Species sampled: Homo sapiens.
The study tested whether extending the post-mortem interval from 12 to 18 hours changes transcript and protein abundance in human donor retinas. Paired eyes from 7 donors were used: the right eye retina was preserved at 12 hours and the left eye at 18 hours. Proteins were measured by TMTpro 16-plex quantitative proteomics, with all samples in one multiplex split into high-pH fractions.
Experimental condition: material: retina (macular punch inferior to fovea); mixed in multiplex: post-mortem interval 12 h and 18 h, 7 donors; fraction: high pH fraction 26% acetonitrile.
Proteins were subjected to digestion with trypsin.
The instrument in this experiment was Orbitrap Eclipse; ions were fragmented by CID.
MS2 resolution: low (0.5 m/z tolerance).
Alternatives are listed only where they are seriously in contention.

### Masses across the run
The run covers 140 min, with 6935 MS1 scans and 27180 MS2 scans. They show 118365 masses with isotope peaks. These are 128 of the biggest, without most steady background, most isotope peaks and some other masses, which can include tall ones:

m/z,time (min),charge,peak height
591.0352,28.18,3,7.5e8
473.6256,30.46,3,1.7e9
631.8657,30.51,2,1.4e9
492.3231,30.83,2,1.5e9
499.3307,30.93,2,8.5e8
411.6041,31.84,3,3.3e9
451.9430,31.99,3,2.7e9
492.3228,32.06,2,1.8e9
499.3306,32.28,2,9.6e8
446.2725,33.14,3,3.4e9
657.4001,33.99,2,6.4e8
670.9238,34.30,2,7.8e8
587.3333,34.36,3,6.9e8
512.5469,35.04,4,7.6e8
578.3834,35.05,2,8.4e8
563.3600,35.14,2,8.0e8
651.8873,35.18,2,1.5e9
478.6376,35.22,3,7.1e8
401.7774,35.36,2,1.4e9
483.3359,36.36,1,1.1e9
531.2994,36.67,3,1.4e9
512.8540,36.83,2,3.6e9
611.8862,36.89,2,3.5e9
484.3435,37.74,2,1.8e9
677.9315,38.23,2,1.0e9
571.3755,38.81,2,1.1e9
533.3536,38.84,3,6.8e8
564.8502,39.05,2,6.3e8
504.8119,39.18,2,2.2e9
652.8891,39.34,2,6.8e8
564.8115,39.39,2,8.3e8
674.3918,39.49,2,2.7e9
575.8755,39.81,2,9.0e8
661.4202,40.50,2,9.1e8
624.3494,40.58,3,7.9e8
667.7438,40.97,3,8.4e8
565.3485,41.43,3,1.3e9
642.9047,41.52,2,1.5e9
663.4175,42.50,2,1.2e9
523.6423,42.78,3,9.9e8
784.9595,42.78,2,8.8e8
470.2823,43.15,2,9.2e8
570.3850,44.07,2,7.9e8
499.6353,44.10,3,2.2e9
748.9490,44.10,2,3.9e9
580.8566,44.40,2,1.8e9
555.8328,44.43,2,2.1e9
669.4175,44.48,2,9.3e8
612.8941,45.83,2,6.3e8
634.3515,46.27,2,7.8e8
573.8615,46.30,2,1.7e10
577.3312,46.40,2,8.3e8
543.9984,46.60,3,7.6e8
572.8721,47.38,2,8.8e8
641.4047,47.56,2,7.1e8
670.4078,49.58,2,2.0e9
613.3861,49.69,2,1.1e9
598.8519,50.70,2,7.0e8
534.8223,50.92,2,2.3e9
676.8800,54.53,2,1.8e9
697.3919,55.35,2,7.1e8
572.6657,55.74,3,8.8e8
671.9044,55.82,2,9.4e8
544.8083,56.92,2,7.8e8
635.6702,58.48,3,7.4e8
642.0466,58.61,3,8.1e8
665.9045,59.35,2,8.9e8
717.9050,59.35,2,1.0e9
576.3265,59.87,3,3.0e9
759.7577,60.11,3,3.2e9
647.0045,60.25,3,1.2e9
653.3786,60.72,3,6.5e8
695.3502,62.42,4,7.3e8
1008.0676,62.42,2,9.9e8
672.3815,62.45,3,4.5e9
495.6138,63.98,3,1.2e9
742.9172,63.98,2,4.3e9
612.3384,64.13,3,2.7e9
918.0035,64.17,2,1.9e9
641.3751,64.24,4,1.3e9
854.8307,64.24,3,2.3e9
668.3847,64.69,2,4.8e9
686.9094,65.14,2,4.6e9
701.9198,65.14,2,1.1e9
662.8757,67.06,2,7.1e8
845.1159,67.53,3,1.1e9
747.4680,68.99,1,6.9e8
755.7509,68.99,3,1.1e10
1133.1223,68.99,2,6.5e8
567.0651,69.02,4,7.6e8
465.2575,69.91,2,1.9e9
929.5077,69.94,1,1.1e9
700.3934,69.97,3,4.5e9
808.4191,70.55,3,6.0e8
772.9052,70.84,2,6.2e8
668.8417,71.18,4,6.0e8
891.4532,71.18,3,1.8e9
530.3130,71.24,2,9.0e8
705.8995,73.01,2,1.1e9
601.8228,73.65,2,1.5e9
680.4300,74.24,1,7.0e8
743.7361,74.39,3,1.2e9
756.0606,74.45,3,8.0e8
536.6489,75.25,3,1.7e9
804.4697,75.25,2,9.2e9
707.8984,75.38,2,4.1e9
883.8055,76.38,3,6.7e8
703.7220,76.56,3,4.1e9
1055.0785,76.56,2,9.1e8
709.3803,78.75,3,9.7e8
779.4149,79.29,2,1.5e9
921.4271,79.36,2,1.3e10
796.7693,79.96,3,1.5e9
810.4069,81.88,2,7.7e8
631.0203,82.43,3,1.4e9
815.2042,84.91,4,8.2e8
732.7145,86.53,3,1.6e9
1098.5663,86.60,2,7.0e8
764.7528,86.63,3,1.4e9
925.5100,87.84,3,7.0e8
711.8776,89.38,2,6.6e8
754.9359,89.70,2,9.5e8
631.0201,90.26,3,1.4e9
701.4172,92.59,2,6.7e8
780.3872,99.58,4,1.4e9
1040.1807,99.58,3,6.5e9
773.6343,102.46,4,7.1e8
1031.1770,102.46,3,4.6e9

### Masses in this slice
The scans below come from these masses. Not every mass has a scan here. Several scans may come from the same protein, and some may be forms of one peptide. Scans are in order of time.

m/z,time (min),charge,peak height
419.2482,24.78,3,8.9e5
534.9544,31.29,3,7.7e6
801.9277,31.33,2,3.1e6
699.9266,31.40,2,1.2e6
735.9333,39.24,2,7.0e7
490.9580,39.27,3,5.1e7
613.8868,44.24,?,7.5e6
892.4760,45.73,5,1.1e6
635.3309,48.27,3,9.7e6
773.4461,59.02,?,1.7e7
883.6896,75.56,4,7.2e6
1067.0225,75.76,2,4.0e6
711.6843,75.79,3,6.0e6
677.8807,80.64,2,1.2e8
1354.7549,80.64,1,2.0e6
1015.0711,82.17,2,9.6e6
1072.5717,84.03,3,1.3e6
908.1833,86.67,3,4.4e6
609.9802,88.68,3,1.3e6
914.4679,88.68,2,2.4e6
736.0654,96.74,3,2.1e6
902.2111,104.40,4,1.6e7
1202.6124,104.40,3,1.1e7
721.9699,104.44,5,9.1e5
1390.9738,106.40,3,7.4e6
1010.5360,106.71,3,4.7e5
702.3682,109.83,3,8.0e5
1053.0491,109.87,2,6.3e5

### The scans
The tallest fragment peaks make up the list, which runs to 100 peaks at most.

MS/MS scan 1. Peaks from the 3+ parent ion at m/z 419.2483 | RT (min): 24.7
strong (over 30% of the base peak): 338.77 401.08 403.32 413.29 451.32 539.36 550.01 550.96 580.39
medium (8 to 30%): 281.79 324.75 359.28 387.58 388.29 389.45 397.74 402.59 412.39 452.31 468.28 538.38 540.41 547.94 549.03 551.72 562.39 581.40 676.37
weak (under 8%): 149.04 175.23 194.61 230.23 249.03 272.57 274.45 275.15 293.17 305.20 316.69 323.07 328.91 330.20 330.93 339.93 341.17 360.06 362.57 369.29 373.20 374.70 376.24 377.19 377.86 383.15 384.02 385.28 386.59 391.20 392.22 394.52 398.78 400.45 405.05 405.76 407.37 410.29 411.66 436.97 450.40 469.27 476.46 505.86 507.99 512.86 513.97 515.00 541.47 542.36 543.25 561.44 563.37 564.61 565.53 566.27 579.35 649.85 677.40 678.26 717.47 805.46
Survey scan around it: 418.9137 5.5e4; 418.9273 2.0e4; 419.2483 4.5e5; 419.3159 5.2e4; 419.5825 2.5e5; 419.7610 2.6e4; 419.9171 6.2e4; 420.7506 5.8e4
Proposed sequence: [TMTpro]-M[Oxidation]AGAGPK[TMTpro]
Estimated confidence: unlikely
Other possibilities: [TMTpro]-M[Oxidation]GPAGAK[TMTpro] (unlikely)
From: Putative L-type amino acid transporter 1-like protein IMAA (SLC7A5P2, Q9GIP4) (or a close relative), if the peptide is right
What each peak is, assuming the first:
y4(2+) 338.77
parent-18(3+) 413.29
y1 451.32
b3-18 562.39
b3-18 13C 563.37
b3 580.39
b3 13C 581.40
y4 676.37
y4 13C 677.40

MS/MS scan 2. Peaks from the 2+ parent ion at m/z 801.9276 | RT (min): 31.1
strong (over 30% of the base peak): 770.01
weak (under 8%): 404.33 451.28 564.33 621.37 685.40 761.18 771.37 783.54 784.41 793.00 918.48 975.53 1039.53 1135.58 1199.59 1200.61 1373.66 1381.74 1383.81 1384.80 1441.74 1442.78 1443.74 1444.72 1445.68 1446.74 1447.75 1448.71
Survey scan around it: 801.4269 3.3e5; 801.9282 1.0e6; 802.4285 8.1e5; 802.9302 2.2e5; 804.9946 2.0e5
Proposed sequence: [TMTpro]-VC[Carbamidomethyl]PQESM[Oxidation]K[TMTpro]
Estimated confidence: probable
Other possibilities: nothing close
From: Interphotoreceptor matrix proteoglycan 1 (IMPG1, Q17R60)
What each peak is:
b1 404.33
y1 451.28
b2 564.33
y3 685.40
b4-18 771.37
b5 918.48
y6 1039.53
b7-17 1135.58
y7 1199.59
y7 13C 1200.61

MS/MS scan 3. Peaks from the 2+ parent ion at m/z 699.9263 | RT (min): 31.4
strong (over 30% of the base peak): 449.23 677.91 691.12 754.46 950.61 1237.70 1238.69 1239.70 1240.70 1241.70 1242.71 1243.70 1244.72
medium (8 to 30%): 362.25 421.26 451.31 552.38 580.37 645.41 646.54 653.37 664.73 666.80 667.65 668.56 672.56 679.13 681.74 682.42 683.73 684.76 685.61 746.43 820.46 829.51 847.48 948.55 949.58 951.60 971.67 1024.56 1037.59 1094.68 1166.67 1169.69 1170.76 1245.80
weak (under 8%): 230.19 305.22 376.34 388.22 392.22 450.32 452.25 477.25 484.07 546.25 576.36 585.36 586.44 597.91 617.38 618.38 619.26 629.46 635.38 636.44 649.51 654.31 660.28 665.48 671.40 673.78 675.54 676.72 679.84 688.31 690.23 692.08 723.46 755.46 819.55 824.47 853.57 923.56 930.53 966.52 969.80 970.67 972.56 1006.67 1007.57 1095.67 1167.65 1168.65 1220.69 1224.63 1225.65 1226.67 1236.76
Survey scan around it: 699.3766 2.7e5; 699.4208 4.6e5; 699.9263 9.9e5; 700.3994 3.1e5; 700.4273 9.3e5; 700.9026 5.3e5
Proposed sequence: [TMTpro]-GSPVTTTK[TMTpro]
Estimated confidence: confident
Other possibilities: nothing close
From: G protein-regulated inducer of neurite outgrowth 1 (GPRIN1, Q7Z2K8)
What each peak is:
b1 362.25
a2 421.26
b2 449.23
b2 13C 450.32
y1 451.31
y1 13C 452.25
b3 546.25
y2 552.38
a4 617.38
y3-18 635.38
b4 645.41
b4 13C 646.54
y3 653.37
y3 13C 654.31
parent-18(2+) 691.12
b5 746.43
y4 754.46
y4 13C 755.46
b6-18 829.51
b6 847.48
y5 853.57
b7-18 930.53
b7 948.55
b7 13C 949.58
y6 950.61
y6 13C 951.60
y7 1037.59

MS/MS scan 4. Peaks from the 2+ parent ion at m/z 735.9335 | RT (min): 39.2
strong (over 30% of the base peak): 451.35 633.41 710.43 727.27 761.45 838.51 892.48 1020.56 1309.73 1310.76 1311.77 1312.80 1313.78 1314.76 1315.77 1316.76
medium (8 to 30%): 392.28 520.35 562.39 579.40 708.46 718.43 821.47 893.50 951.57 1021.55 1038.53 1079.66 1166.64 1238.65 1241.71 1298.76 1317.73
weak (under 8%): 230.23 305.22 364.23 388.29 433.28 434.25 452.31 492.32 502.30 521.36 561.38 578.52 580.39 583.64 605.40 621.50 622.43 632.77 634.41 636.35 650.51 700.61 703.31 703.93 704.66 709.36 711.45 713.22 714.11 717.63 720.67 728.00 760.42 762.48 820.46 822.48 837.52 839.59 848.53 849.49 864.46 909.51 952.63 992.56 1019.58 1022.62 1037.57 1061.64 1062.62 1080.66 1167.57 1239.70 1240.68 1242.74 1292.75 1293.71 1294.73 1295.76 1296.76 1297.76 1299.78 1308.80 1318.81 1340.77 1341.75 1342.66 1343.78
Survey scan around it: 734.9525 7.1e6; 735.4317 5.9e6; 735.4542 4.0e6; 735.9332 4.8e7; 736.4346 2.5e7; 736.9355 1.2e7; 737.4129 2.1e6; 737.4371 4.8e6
Proposed sequence: [TMTpro]-SQLQMQK[TMTpro]
Estimated confidence: confident
Other possibilities: nothing close
From: Interphotoreceptor matrix proteoglycan 1 (IMPG1, Q17R60)
What each peak is:
a1 364.23
b1 392.28
y1-18 433.28
y1 451.35
y1 13C 452.31
a2 492.32
b2-18 502.30
b2 520.35
b2 13C 521.36
y2-18 561.38
y2-17 562.39
y2 579.40
y2 13C 580.39
a3 605.40
b3 633.41
b3 13C 634.41
y3 710.43
y3 13C 711.45
parent-18(2+) 727.27
b4 761.45
b4 13C 762.48
y4-18 820.46
y4-17 821.47
y4-17 13C 822.48
y4 838.51
y4 13C 839.59
a5 864.46
b5 892.48
b5 13C 893.50
y5 951.57
y5 13C 952.63
a6 992.56
b6 1020.56
b6 13C 1021.55
y6-18 1061.64
y6-17 1062.62
y6 1079.66
y6 13C 1080.66

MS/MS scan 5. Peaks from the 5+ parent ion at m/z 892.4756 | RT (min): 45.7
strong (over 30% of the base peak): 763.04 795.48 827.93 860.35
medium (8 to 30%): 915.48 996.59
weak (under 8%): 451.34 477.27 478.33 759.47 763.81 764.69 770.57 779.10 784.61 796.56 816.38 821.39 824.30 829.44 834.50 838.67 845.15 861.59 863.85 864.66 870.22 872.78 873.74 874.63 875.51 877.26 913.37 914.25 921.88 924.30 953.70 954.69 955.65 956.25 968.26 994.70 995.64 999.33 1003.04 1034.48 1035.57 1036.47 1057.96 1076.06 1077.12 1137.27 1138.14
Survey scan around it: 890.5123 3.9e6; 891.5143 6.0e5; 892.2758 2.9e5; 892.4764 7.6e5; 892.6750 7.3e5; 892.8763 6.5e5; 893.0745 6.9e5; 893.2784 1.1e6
Proposed sequence: unknown

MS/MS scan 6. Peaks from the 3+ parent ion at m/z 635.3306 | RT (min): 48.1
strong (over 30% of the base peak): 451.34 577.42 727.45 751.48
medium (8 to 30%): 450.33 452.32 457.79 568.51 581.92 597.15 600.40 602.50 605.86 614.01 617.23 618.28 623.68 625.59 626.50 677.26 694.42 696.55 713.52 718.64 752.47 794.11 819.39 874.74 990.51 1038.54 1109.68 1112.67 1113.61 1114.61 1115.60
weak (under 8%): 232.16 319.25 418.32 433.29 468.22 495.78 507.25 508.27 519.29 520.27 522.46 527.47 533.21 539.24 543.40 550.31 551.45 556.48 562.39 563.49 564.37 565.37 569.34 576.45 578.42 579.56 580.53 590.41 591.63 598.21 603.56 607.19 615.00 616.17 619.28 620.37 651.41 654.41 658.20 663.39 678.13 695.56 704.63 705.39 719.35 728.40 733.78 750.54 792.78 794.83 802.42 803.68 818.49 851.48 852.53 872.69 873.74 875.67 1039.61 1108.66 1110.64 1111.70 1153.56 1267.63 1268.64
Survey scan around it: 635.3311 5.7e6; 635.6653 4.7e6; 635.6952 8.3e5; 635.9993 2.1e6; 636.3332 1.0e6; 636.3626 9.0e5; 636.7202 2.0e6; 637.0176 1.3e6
Proposed sequence: [TMTpro]-QSDPSGNYGGWK[TMTpro]
Estimated confidence: confident
Other possibilities: nothing close
From: Proteasome subunit alpha type-4 (PSMA4, P25789)
What each peak is:
y1 451.34
y1 13C 452.32
y5(2+) 457.79
y7(2+) 543.40
b8-18(2+) 568.51
b8(2+) 577.42
b9(2+) 605.86
b3-18 617.23
b10-18(2+) 625.59
y9-18(2+) 626.50
y3 694.42
y3 13C 695.56
b11-18(2+) 718.64
b11(2+) 727.45
y4 751.48
y4 13C 752.47
b5-17 802.42
b5 819.39
b7 990.51
b8 1153.56
b10 1267.63
b10 13C 1268.64

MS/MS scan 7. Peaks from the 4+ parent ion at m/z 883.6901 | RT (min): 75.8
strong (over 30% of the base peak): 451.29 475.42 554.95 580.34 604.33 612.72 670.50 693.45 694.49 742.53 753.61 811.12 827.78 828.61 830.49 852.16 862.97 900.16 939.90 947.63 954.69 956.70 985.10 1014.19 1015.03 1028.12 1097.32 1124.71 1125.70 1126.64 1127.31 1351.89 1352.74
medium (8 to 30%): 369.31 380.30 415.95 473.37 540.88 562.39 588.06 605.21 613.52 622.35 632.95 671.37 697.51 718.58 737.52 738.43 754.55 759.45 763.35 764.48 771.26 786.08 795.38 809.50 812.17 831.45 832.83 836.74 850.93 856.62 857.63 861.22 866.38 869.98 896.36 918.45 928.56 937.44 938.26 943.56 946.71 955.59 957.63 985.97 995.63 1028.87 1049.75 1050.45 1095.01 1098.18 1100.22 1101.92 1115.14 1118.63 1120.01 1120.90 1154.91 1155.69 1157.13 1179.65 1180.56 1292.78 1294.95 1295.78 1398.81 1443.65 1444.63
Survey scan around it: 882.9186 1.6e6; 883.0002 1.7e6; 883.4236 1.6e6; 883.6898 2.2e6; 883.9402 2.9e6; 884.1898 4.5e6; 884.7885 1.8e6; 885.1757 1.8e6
Proposed sequence: [TMTpro]-K[TMTpro]PDC[Carbamidomethyl]DDWESGLN[Deamidated]AMEC[Carbamidomethyl]ALHLEK[TMTpro]
Estimated confidence: confident
Other possibilities: nothing close
From: Ferritin heavy chain (FTH1, P02794)
What each peak is:
b1(2+) 369.31
y4(2+) 415.95
y1 451.29
b3(2+) 475.42
y2 580.34
y7(2+) 588.06
b5(2+) 612.72
b6(2+) 670.50
y3 693.45
y3 13C 694.49
b1 737.52
b1 13C 738.43
y10(2+) 753.61
b7(2+) 763.35
y11(2+) 811.12
y4 830.49
y4 13C 831.45
b10(2+) or y20(3+) 900.16
y14(2+) 939.90
y5 943.56
b11(2+) 956.70
b20(3+) 985.10
b12(2+) 1014.19
b21(3+) 1028.12
b13(2+) 1049.75
y16(2+) 1097.32
b14(2+) 1115.14
b15(2+) 1179.65
b18(2+) 1351.89

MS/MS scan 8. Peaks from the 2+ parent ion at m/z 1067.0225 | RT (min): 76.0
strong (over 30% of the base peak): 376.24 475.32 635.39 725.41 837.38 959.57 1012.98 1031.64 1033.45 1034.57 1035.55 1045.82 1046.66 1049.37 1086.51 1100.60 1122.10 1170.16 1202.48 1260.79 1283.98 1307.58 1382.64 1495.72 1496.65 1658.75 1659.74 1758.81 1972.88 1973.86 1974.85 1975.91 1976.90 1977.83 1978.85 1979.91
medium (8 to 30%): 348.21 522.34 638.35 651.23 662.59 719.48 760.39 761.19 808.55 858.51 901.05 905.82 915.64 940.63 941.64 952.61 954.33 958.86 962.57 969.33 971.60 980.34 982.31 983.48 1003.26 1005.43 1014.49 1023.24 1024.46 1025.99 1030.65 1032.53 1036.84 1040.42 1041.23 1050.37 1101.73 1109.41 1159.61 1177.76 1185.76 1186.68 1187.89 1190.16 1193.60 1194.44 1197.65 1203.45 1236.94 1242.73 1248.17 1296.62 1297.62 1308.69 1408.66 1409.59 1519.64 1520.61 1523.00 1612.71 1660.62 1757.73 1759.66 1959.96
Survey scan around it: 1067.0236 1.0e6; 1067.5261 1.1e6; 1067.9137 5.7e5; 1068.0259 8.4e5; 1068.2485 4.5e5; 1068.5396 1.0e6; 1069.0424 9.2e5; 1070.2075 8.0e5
Proposed sequence: [TMTpro]-AVYSTNC[Carbamidomethyl]PVWEEAFR
Estimated confidence: confident
Other possibilities: nothing close
From: Extended synaptotagmin-1 (ESYT1, Q9BSJ8)
What each peak is:
a1 348.21
b1 376.24
b2 475.32
y4 522.34
b3 638.35
y5 651.23
b4 725.41
b5-18 808.55
y6 837.38
b6 940.63
y8 1033.45
b7 1100.60
b7 13C 1101.73
y9 1193.60
y9 13C 1194.44
b8 1197.65
b9 1296.62
b9 13C 1297.62
y10 1307.58
y10 13C 1308.69
y11 1408.66
y11 13C 1409.59
y12 1495.72
y12 13C 1496.65
y13 1658.75
y14 1757.73

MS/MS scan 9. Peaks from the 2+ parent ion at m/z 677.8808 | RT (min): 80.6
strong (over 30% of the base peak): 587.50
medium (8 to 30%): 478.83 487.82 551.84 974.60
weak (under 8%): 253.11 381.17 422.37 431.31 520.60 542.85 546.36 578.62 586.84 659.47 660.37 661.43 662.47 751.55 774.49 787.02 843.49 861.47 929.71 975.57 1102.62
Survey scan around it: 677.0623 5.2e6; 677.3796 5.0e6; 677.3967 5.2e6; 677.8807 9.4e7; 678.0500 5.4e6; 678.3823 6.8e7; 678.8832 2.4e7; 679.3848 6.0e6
Proposed sequence: [TMTpro]-QILDSLQAY
Estimated confidence: probable
Other possibilities: nothing close
From: Interphotoreceptor matrix proteoglycan 1 (IMPG1, Q17R60)
What each peak is:
y2 253.11
y3 381.17
b2 546.36
b3 659.47
b3 13C 660.37
b4 774.49
b5-18 843.49
b5 861.47
b6 974.60
b6 13C 975.57
b7 1102.62

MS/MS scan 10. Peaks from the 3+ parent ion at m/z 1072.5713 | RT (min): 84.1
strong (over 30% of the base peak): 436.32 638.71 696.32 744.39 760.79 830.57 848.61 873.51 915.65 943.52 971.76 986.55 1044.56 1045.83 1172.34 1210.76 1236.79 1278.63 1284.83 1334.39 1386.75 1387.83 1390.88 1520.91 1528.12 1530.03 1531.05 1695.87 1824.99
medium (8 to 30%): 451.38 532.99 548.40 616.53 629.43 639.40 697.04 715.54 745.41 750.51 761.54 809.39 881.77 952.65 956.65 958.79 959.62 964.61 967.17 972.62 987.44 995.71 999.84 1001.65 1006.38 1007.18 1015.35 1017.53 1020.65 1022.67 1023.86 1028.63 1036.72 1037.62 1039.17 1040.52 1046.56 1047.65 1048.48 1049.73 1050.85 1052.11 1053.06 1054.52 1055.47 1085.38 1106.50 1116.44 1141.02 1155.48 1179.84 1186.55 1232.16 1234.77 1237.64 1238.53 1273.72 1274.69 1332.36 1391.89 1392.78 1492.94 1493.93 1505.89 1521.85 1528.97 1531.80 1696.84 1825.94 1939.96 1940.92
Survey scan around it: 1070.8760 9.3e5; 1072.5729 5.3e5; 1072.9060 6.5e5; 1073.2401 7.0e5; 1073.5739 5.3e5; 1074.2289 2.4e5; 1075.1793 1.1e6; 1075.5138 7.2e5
Proposed sequence: [TMTpro]-MPVK[TMTpro]PDDEPPDLSSIIEPITEER
Estimated confidence: confident
Other possibilities: nothing close
From: Chromodomain-helicase-DNA-binding protein 7 (CHD7, Q9P2D1)
What each peak is:
b1 436.32
b4(2+) 532.99
b7(2+) 696.32
y6 744.39
y6 13C 745.41
b9(2+) 809.39
y15(2+) 848.61
y7 873.51
b11(2+) 915.65
y8 986.55
y8 13C 987.44
a4 1036.72
b16(2+) 1172.34
y10 1186.55
b17(2+) 1236.79
y11 1273.72
y11 13C 1274.69
y12 1386.75
y12 13C 1387.83
y22(2+) 1390.88
b8 1520.91
b8 13C 1521.85
y15 1695.87
y15 13C 1696.84
y16 1824.99
y16 13C 1825.94
y17 1939.96
y17 13C 1940.92

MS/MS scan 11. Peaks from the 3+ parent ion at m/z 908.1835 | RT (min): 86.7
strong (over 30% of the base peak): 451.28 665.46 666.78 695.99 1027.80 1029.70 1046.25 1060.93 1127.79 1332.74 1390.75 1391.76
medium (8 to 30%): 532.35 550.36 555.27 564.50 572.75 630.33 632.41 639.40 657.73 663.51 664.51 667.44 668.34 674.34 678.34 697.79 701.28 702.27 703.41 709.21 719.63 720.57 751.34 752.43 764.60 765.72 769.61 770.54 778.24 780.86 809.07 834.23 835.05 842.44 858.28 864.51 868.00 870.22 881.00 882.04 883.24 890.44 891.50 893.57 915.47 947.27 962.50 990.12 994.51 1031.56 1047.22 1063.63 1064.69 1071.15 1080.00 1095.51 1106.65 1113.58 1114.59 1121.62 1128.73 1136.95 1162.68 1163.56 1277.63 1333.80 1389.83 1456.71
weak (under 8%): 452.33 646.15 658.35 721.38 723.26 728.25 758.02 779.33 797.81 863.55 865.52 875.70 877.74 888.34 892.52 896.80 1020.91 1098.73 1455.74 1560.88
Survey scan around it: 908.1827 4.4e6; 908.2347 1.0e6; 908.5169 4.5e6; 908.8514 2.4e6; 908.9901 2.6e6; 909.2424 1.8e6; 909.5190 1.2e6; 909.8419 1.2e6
Proposed sequence: [TMTpro]-TILSN[Deamidated]QTVDIPENVDITLK[TMTpro]
Estimated confidence: probable
Other possibilities: [TMTpro]-TILSNQ[Deamidated]TVDIPENVDITLK[TMTpro] (unlikely)
From: Large ribosomal subunit protein uL6 (RPL9, P32969)
What each peak is, assuming the first:
y1 451.28
y1 13C 452.33
y2 564.50
b3 632.41
b9(2+) 639.40
y3 665.46
y9(2+) 666.78
b10(2+) 695.99
y11(2+) 780.86
b12(2+) 809.07
y5-18 875.70
y13(2+) 881.00
y5 893.57
b14(2+) 915.47
b6 962.50
b16(2+) 1029.70
y16(2+) 1046.25
b7 1063.63
b17-18(2+) 1071.15
b17(2+) 1080.00
y7 1106.65
b18-18(2+) 1127.79
b8 1162.68
b8 13C 1163.56
b9 1277.63
y9 1332.74
y9 13C 1333.80
b10 1390.75
b10 13C 1391.76
y11 1560.88

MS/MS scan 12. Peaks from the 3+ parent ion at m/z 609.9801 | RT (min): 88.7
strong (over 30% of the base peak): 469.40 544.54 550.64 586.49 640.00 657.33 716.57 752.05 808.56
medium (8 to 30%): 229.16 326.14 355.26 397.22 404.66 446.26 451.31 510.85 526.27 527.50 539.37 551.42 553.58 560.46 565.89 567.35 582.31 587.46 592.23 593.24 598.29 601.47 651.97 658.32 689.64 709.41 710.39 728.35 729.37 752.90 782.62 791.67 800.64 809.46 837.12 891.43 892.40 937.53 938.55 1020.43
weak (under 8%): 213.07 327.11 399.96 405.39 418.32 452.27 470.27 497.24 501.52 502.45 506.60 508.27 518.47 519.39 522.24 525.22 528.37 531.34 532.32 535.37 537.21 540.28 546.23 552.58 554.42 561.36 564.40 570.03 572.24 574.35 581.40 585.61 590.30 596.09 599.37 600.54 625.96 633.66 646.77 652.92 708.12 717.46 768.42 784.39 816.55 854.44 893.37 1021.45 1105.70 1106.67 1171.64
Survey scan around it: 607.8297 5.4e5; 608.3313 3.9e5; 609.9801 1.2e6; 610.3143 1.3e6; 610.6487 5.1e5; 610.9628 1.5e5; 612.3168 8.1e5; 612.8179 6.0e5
Proposed sequence: [TMTpro]-LYQVEYAMEAIGH
Estimated confidence: confident
Other possibilities: nothing close
From: Proteasome subunit alpha type-4 (PSMA4, P25789)
What each peak is:
y2 213.07
y3 326.14
y4 397.22
b1 418.32
y8(2+) 446.26
b5(2+) 469.40
y5-18 508.27
y9(2+) 510.85
y5 526.27
b6(2+) 550.64
y10(2+) 560.46
b2 581.40
b7(2+) 586.49
b8(2+) 651.97
y6 657.33
y6 13C 658.32
b3 709.41
b3 13C 710.39
b9(2+) 716.57
y7 728.35
y7 13C 729.37
b10(2+) 752.05
b11(2+) or b4 808.56
b12(2+) 837.12
y8 891.43
y8 13C 892.40
b5 937.53
b5 13C 938.55
y9 1020.43
y9 13C 1021.45
b7 1171.64

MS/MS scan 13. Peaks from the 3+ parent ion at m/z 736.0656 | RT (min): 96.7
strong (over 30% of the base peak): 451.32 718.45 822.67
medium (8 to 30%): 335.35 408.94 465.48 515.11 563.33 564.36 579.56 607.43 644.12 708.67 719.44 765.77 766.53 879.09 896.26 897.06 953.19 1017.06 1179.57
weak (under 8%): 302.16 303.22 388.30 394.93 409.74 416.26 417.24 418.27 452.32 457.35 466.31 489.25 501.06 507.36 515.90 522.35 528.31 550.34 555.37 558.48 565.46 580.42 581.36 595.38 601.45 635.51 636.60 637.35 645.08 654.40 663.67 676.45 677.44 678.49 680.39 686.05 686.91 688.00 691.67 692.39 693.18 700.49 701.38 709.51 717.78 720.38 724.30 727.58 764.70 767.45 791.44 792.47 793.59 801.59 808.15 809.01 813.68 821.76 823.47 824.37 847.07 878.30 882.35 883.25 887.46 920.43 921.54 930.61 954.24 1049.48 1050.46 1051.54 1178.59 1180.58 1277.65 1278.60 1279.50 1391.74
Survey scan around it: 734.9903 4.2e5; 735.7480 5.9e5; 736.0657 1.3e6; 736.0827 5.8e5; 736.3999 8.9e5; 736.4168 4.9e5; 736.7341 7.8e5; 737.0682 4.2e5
Proposed sequence: [TMTpro]-LHNFLVEEEDLFLQR
Estimated confidence: confident
Other possibilities: nothing close
From: E3 ubiquitin-protein ligase TRIM4 (TRIM4, Q9C037)
What each peak is:
y2 303.22
b3(2+) 335.35
b4(2+) 408.94
y3 416.26
b5(2+) 465.48
b6(2+) 515.11
b2 555.37
y4 563.33
b7(2+) 579.56
b8(2+) 644.12
y5 676.45
b9(2+) 708.67
b10(2+) 765.77
y6 791.44
b11(2+) 822.67
b12(2+) 896.26
y7 920.43
y8 1049.48
y9 1178.59
y10 1277.65

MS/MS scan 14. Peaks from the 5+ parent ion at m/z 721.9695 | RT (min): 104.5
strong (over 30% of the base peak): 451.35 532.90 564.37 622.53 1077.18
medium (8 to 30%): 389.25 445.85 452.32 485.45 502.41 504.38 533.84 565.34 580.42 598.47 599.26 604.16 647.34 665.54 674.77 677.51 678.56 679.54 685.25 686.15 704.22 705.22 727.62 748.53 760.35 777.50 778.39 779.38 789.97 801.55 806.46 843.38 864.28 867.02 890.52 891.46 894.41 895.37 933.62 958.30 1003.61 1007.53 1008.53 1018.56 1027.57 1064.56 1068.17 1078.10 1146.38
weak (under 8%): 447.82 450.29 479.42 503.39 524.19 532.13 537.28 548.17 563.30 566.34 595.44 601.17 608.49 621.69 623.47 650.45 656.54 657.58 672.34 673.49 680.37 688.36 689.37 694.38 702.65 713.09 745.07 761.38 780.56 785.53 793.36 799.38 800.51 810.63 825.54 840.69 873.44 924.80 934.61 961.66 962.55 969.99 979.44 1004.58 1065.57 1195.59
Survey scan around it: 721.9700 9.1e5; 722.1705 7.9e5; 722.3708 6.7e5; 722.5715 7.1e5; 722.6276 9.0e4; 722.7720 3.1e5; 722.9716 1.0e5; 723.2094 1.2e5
Proposed sequence: [TMTpro]-TMLEDLGMDDEGDDDPVPLPNVNAAILK[TMTpro]
Estimated confidence: confident
Other possibilities: nothing close
From: S-phase kinase-associated protein 1 (SKP1, P63208)
What each peak is:
y1 451.35
y1 13C 452.32
b7(2+) 532.90
b2 537.28
y2 564.37
y2 13C 565.34
y9(2+) 622.53
b3 650.45
y3 677.51
y3 13C 678.56
y11(2+) 727.62
y4 748.53
y5-18 801.55
y13(2+) 825.54
b5 894.41
b5 13C 895.37
y6 933.62
y6 13C 934.61
b6 1007.53
b6 13C 1008.53
b16(2+) 1027.57
b7 1064.56
b7 13C 1065.57
b17(2+) 1077.18
b8 1195.59

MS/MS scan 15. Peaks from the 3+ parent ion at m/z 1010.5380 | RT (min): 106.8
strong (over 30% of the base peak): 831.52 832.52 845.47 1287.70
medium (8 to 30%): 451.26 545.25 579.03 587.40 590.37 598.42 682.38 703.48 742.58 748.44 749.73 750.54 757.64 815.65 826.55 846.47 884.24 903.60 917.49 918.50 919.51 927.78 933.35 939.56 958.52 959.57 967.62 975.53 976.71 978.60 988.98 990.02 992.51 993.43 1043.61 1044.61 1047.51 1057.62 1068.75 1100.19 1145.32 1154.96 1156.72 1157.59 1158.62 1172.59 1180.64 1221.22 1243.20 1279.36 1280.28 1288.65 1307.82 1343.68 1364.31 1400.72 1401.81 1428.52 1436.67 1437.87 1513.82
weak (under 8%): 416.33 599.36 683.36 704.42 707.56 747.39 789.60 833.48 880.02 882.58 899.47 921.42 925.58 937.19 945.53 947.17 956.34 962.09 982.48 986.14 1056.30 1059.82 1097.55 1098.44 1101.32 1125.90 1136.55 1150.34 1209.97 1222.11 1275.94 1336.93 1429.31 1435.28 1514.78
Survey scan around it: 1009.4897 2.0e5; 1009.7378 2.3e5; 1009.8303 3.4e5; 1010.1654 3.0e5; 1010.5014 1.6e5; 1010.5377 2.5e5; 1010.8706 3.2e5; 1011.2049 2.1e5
Proposed sequence: [TMTpro]-GLDLQPDLC[Carbamidomethyl]SLLIDDVIYHEAAVR
Estimated confidence: confident
Other possibilities: nothing close
From: Stalled ribosome sensor GCN1 (GCN1, Q92616)
What each peak is:
y4 416.33
y5 545.25
b3 590.37
y6 682.38
y6 13C 683.36
b4 703.48
y13(2+) 757.64
b12(2+) 815.65
b5 831.52
b5 13C 832.52
y7 845.47
y7 13C 846.47
y8 958.52
y8 13C 959.57
b7 1043.61
b7 13C 1044.61
y9 1057.62
y19(2+) 1100.19
b8 1156.72
b8 13C 1157.59
y10 1172.59
b19(2+) 1243.20
y11 1287.70
y11 13C 1288.65
b20(2+) 1307.82
b21(2+) 1343.68
y12 1400.72
y12 13C 1401.81
b23(2+) 1428.52
y13 1513.82
y13 13C 1514.78

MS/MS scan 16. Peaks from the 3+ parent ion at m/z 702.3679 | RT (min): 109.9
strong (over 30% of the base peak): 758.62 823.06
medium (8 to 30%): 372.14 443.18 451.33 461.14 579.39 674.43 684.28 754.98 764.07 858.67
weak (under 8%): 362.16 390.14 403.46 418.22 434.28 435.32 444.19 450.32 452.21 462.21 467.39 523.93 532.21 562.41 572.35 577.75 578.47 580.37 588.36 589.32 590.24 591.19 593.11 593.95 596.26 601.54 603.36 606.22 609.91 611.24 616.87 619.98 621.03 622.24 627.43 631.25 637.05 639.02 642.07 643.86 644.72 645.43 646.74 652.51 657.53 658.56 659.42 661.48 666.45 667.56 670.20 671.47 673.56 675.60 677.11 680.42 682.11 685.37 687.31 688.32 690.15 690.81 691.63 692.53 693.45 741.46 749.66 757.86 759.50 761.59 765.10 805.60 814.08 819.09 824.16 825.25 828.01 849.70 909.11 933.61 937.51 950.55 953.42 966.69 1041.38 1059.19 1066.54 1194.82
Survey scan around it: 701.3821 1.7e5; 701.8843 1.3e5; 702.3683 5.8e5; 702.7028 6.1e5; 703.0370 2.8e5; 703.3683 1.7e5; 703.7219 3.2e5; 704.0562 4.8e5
Proposed sequence: [Acetyl]-MDTAEDPAWLQLLQK[TMTpro]
Estimated confidence: confident
Other possibilities: nothing close
From: G protein-regulated inducer of neurite outgrowth 1 (GPRIN1, Q7Z2K8)
What each peak is:
b3-18 372.14
b3 390.14
b4-18 443.18
b4-18 13C 444.19
y1 451.33
y1 13C 452.21
b4 461.14
b4 13C 462.21
y2 579.39
y2 13C 580.37
b5 590.24
b5 13C 591.19
y7(2+) 616.87
y3-18 674.43
y3-18 13C 675.60
b13-18(2+) 754.98
y10(2+) 758.62
b13(2+) 764.07
y4 805.60
y11(2+) 823.06
y12(2+) 858.67
y5 933.61

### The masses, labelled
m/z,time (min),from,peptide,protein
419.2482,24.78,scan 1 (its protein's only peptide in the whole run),[TMTpro]-M[Oxidation]AGAGPK[TMTpro] (only a guess),"SLC7A5P2 (or a close relative), if the peptide is right (rests on one peptide)"
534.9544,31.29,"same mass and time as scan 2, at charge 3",[TMTpro]-VC[Carbamidomethyl]PQESM[Oxidation]K[TMTpro],IMPG1
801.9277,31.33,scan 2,[TMTpro]-VC[Carbamidomethyl]PQESM[Oxidation]K[TMTpro],IMPG1
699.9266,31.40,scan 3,[TMTpro]-GSPVTTTK[TMTpro],GPRIN1
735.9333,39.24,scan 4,[TMTpro]-SQLQMQK[TMTpro],IMPG1
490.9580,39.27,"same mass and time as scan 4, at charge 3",[TMTpro]-SQLQMQK[TMTpro],IMPG1
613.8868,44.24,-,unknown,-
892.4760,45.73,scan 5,unknown,-
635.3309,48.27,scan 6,[TMTpro]-QSDPSGNYGGWK[TMTpro],PSMA4
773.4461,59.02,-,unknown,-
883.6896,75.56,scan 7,[TMTpro]-K[TMTpro]PDC[Carbamidomethyl]DDWESGLN[Deamidated]AMEC[Carbamidomethyl]ALHLEK[TMTpro],FTH1
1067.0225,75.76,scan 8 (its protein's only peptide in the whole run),[TMTpro]-AVYSTNC[Carbamidomethyl]PVWEEAFR,ESYT1 (rests on one peptide)
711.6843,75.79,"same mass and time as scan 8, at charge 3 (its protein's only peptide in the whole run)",[TMTpro]-AVYSTNC[Carbamidomethyl]PVWEEAFR,ESYT1 (rests on one peptide)
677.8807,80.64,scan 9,[TMTpro]-QILDSLQAY,IMPG1
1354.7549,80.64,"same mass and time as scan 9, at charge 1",[TMTpro]-QILDSLQAY,IMPG1
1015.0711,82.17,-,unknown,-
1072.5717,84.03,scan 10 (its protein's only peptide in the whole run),[TMTpro]-MPVK[TMTpro]PDDEPPDLSSIIEPITEER,CHD7 (rests on one peptide)
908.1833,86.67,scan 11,[TMTpro]-TILSN[Deamidated]QTVDIPENVDITLK[TMTpro] (site uncertain),RPL9
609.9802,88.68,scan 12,[TMTpro]-LYQVEYAMEAIGH,PSMA4
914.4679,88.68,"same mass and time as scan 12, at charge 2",[TMTpro]-LYQVEYAMEAIGH,PSMA4
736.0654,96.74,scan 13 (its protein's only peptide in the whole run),[TMTpro]-LHNFLVEEEDLFLQR,TRIM4 (rests on one peptide)
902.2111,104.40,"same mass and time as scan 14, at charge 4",[TMTpro]-TMLEDLGMDDEGDDDPVPLPNVNAAILK[TMTpro],SKP1
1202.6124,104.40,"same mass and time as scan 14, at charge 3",[TMTpro]-TMLEDLGMDDEGDDDPVPLPNVNAAILK[TMTpro],SKP1
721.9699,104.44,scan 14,[TMTpro]-TMLEDLGMDDEGDDDPVPLPNVNAAILK[TMTpro],SKP1
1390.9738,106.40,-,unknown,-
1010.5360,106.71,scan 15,[TMTpro]-GLDLQPDLC[Carbamidomethyl]SLLIDDVIYHEAAVR,GCN1
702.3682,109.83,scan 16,[Acetyl]-MDTAEDPAWLQLLQK[TMTpro],GPRIN1
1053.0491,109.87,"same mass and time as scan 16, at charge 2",[Acetyl]-MDTAEDPAWLQLLQK[TMTpro],GPRIN1

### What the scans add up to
- Scans 2, 4 and 9: 3 peptides of Interphotoreceptor matrix proteoglycan 1 (IMPG1, Q17R60). These scans cover residues 80-96 and 266-272 of its 797 residues.
- Scans 3 and 16: 2 peptides of G protein-regulated inducer of neurite outgrowth 1 (GPRIN1, Q7Z2K8). These scans cover residues 1-15 and 614-621 of its 1008 residues.
- Scans 6 and 12: 2 peptides of Proteasome subunit alpha type-4 (PSMA4, P25789). These scans cover residues 18-30 and 149-160 of its 261 residues.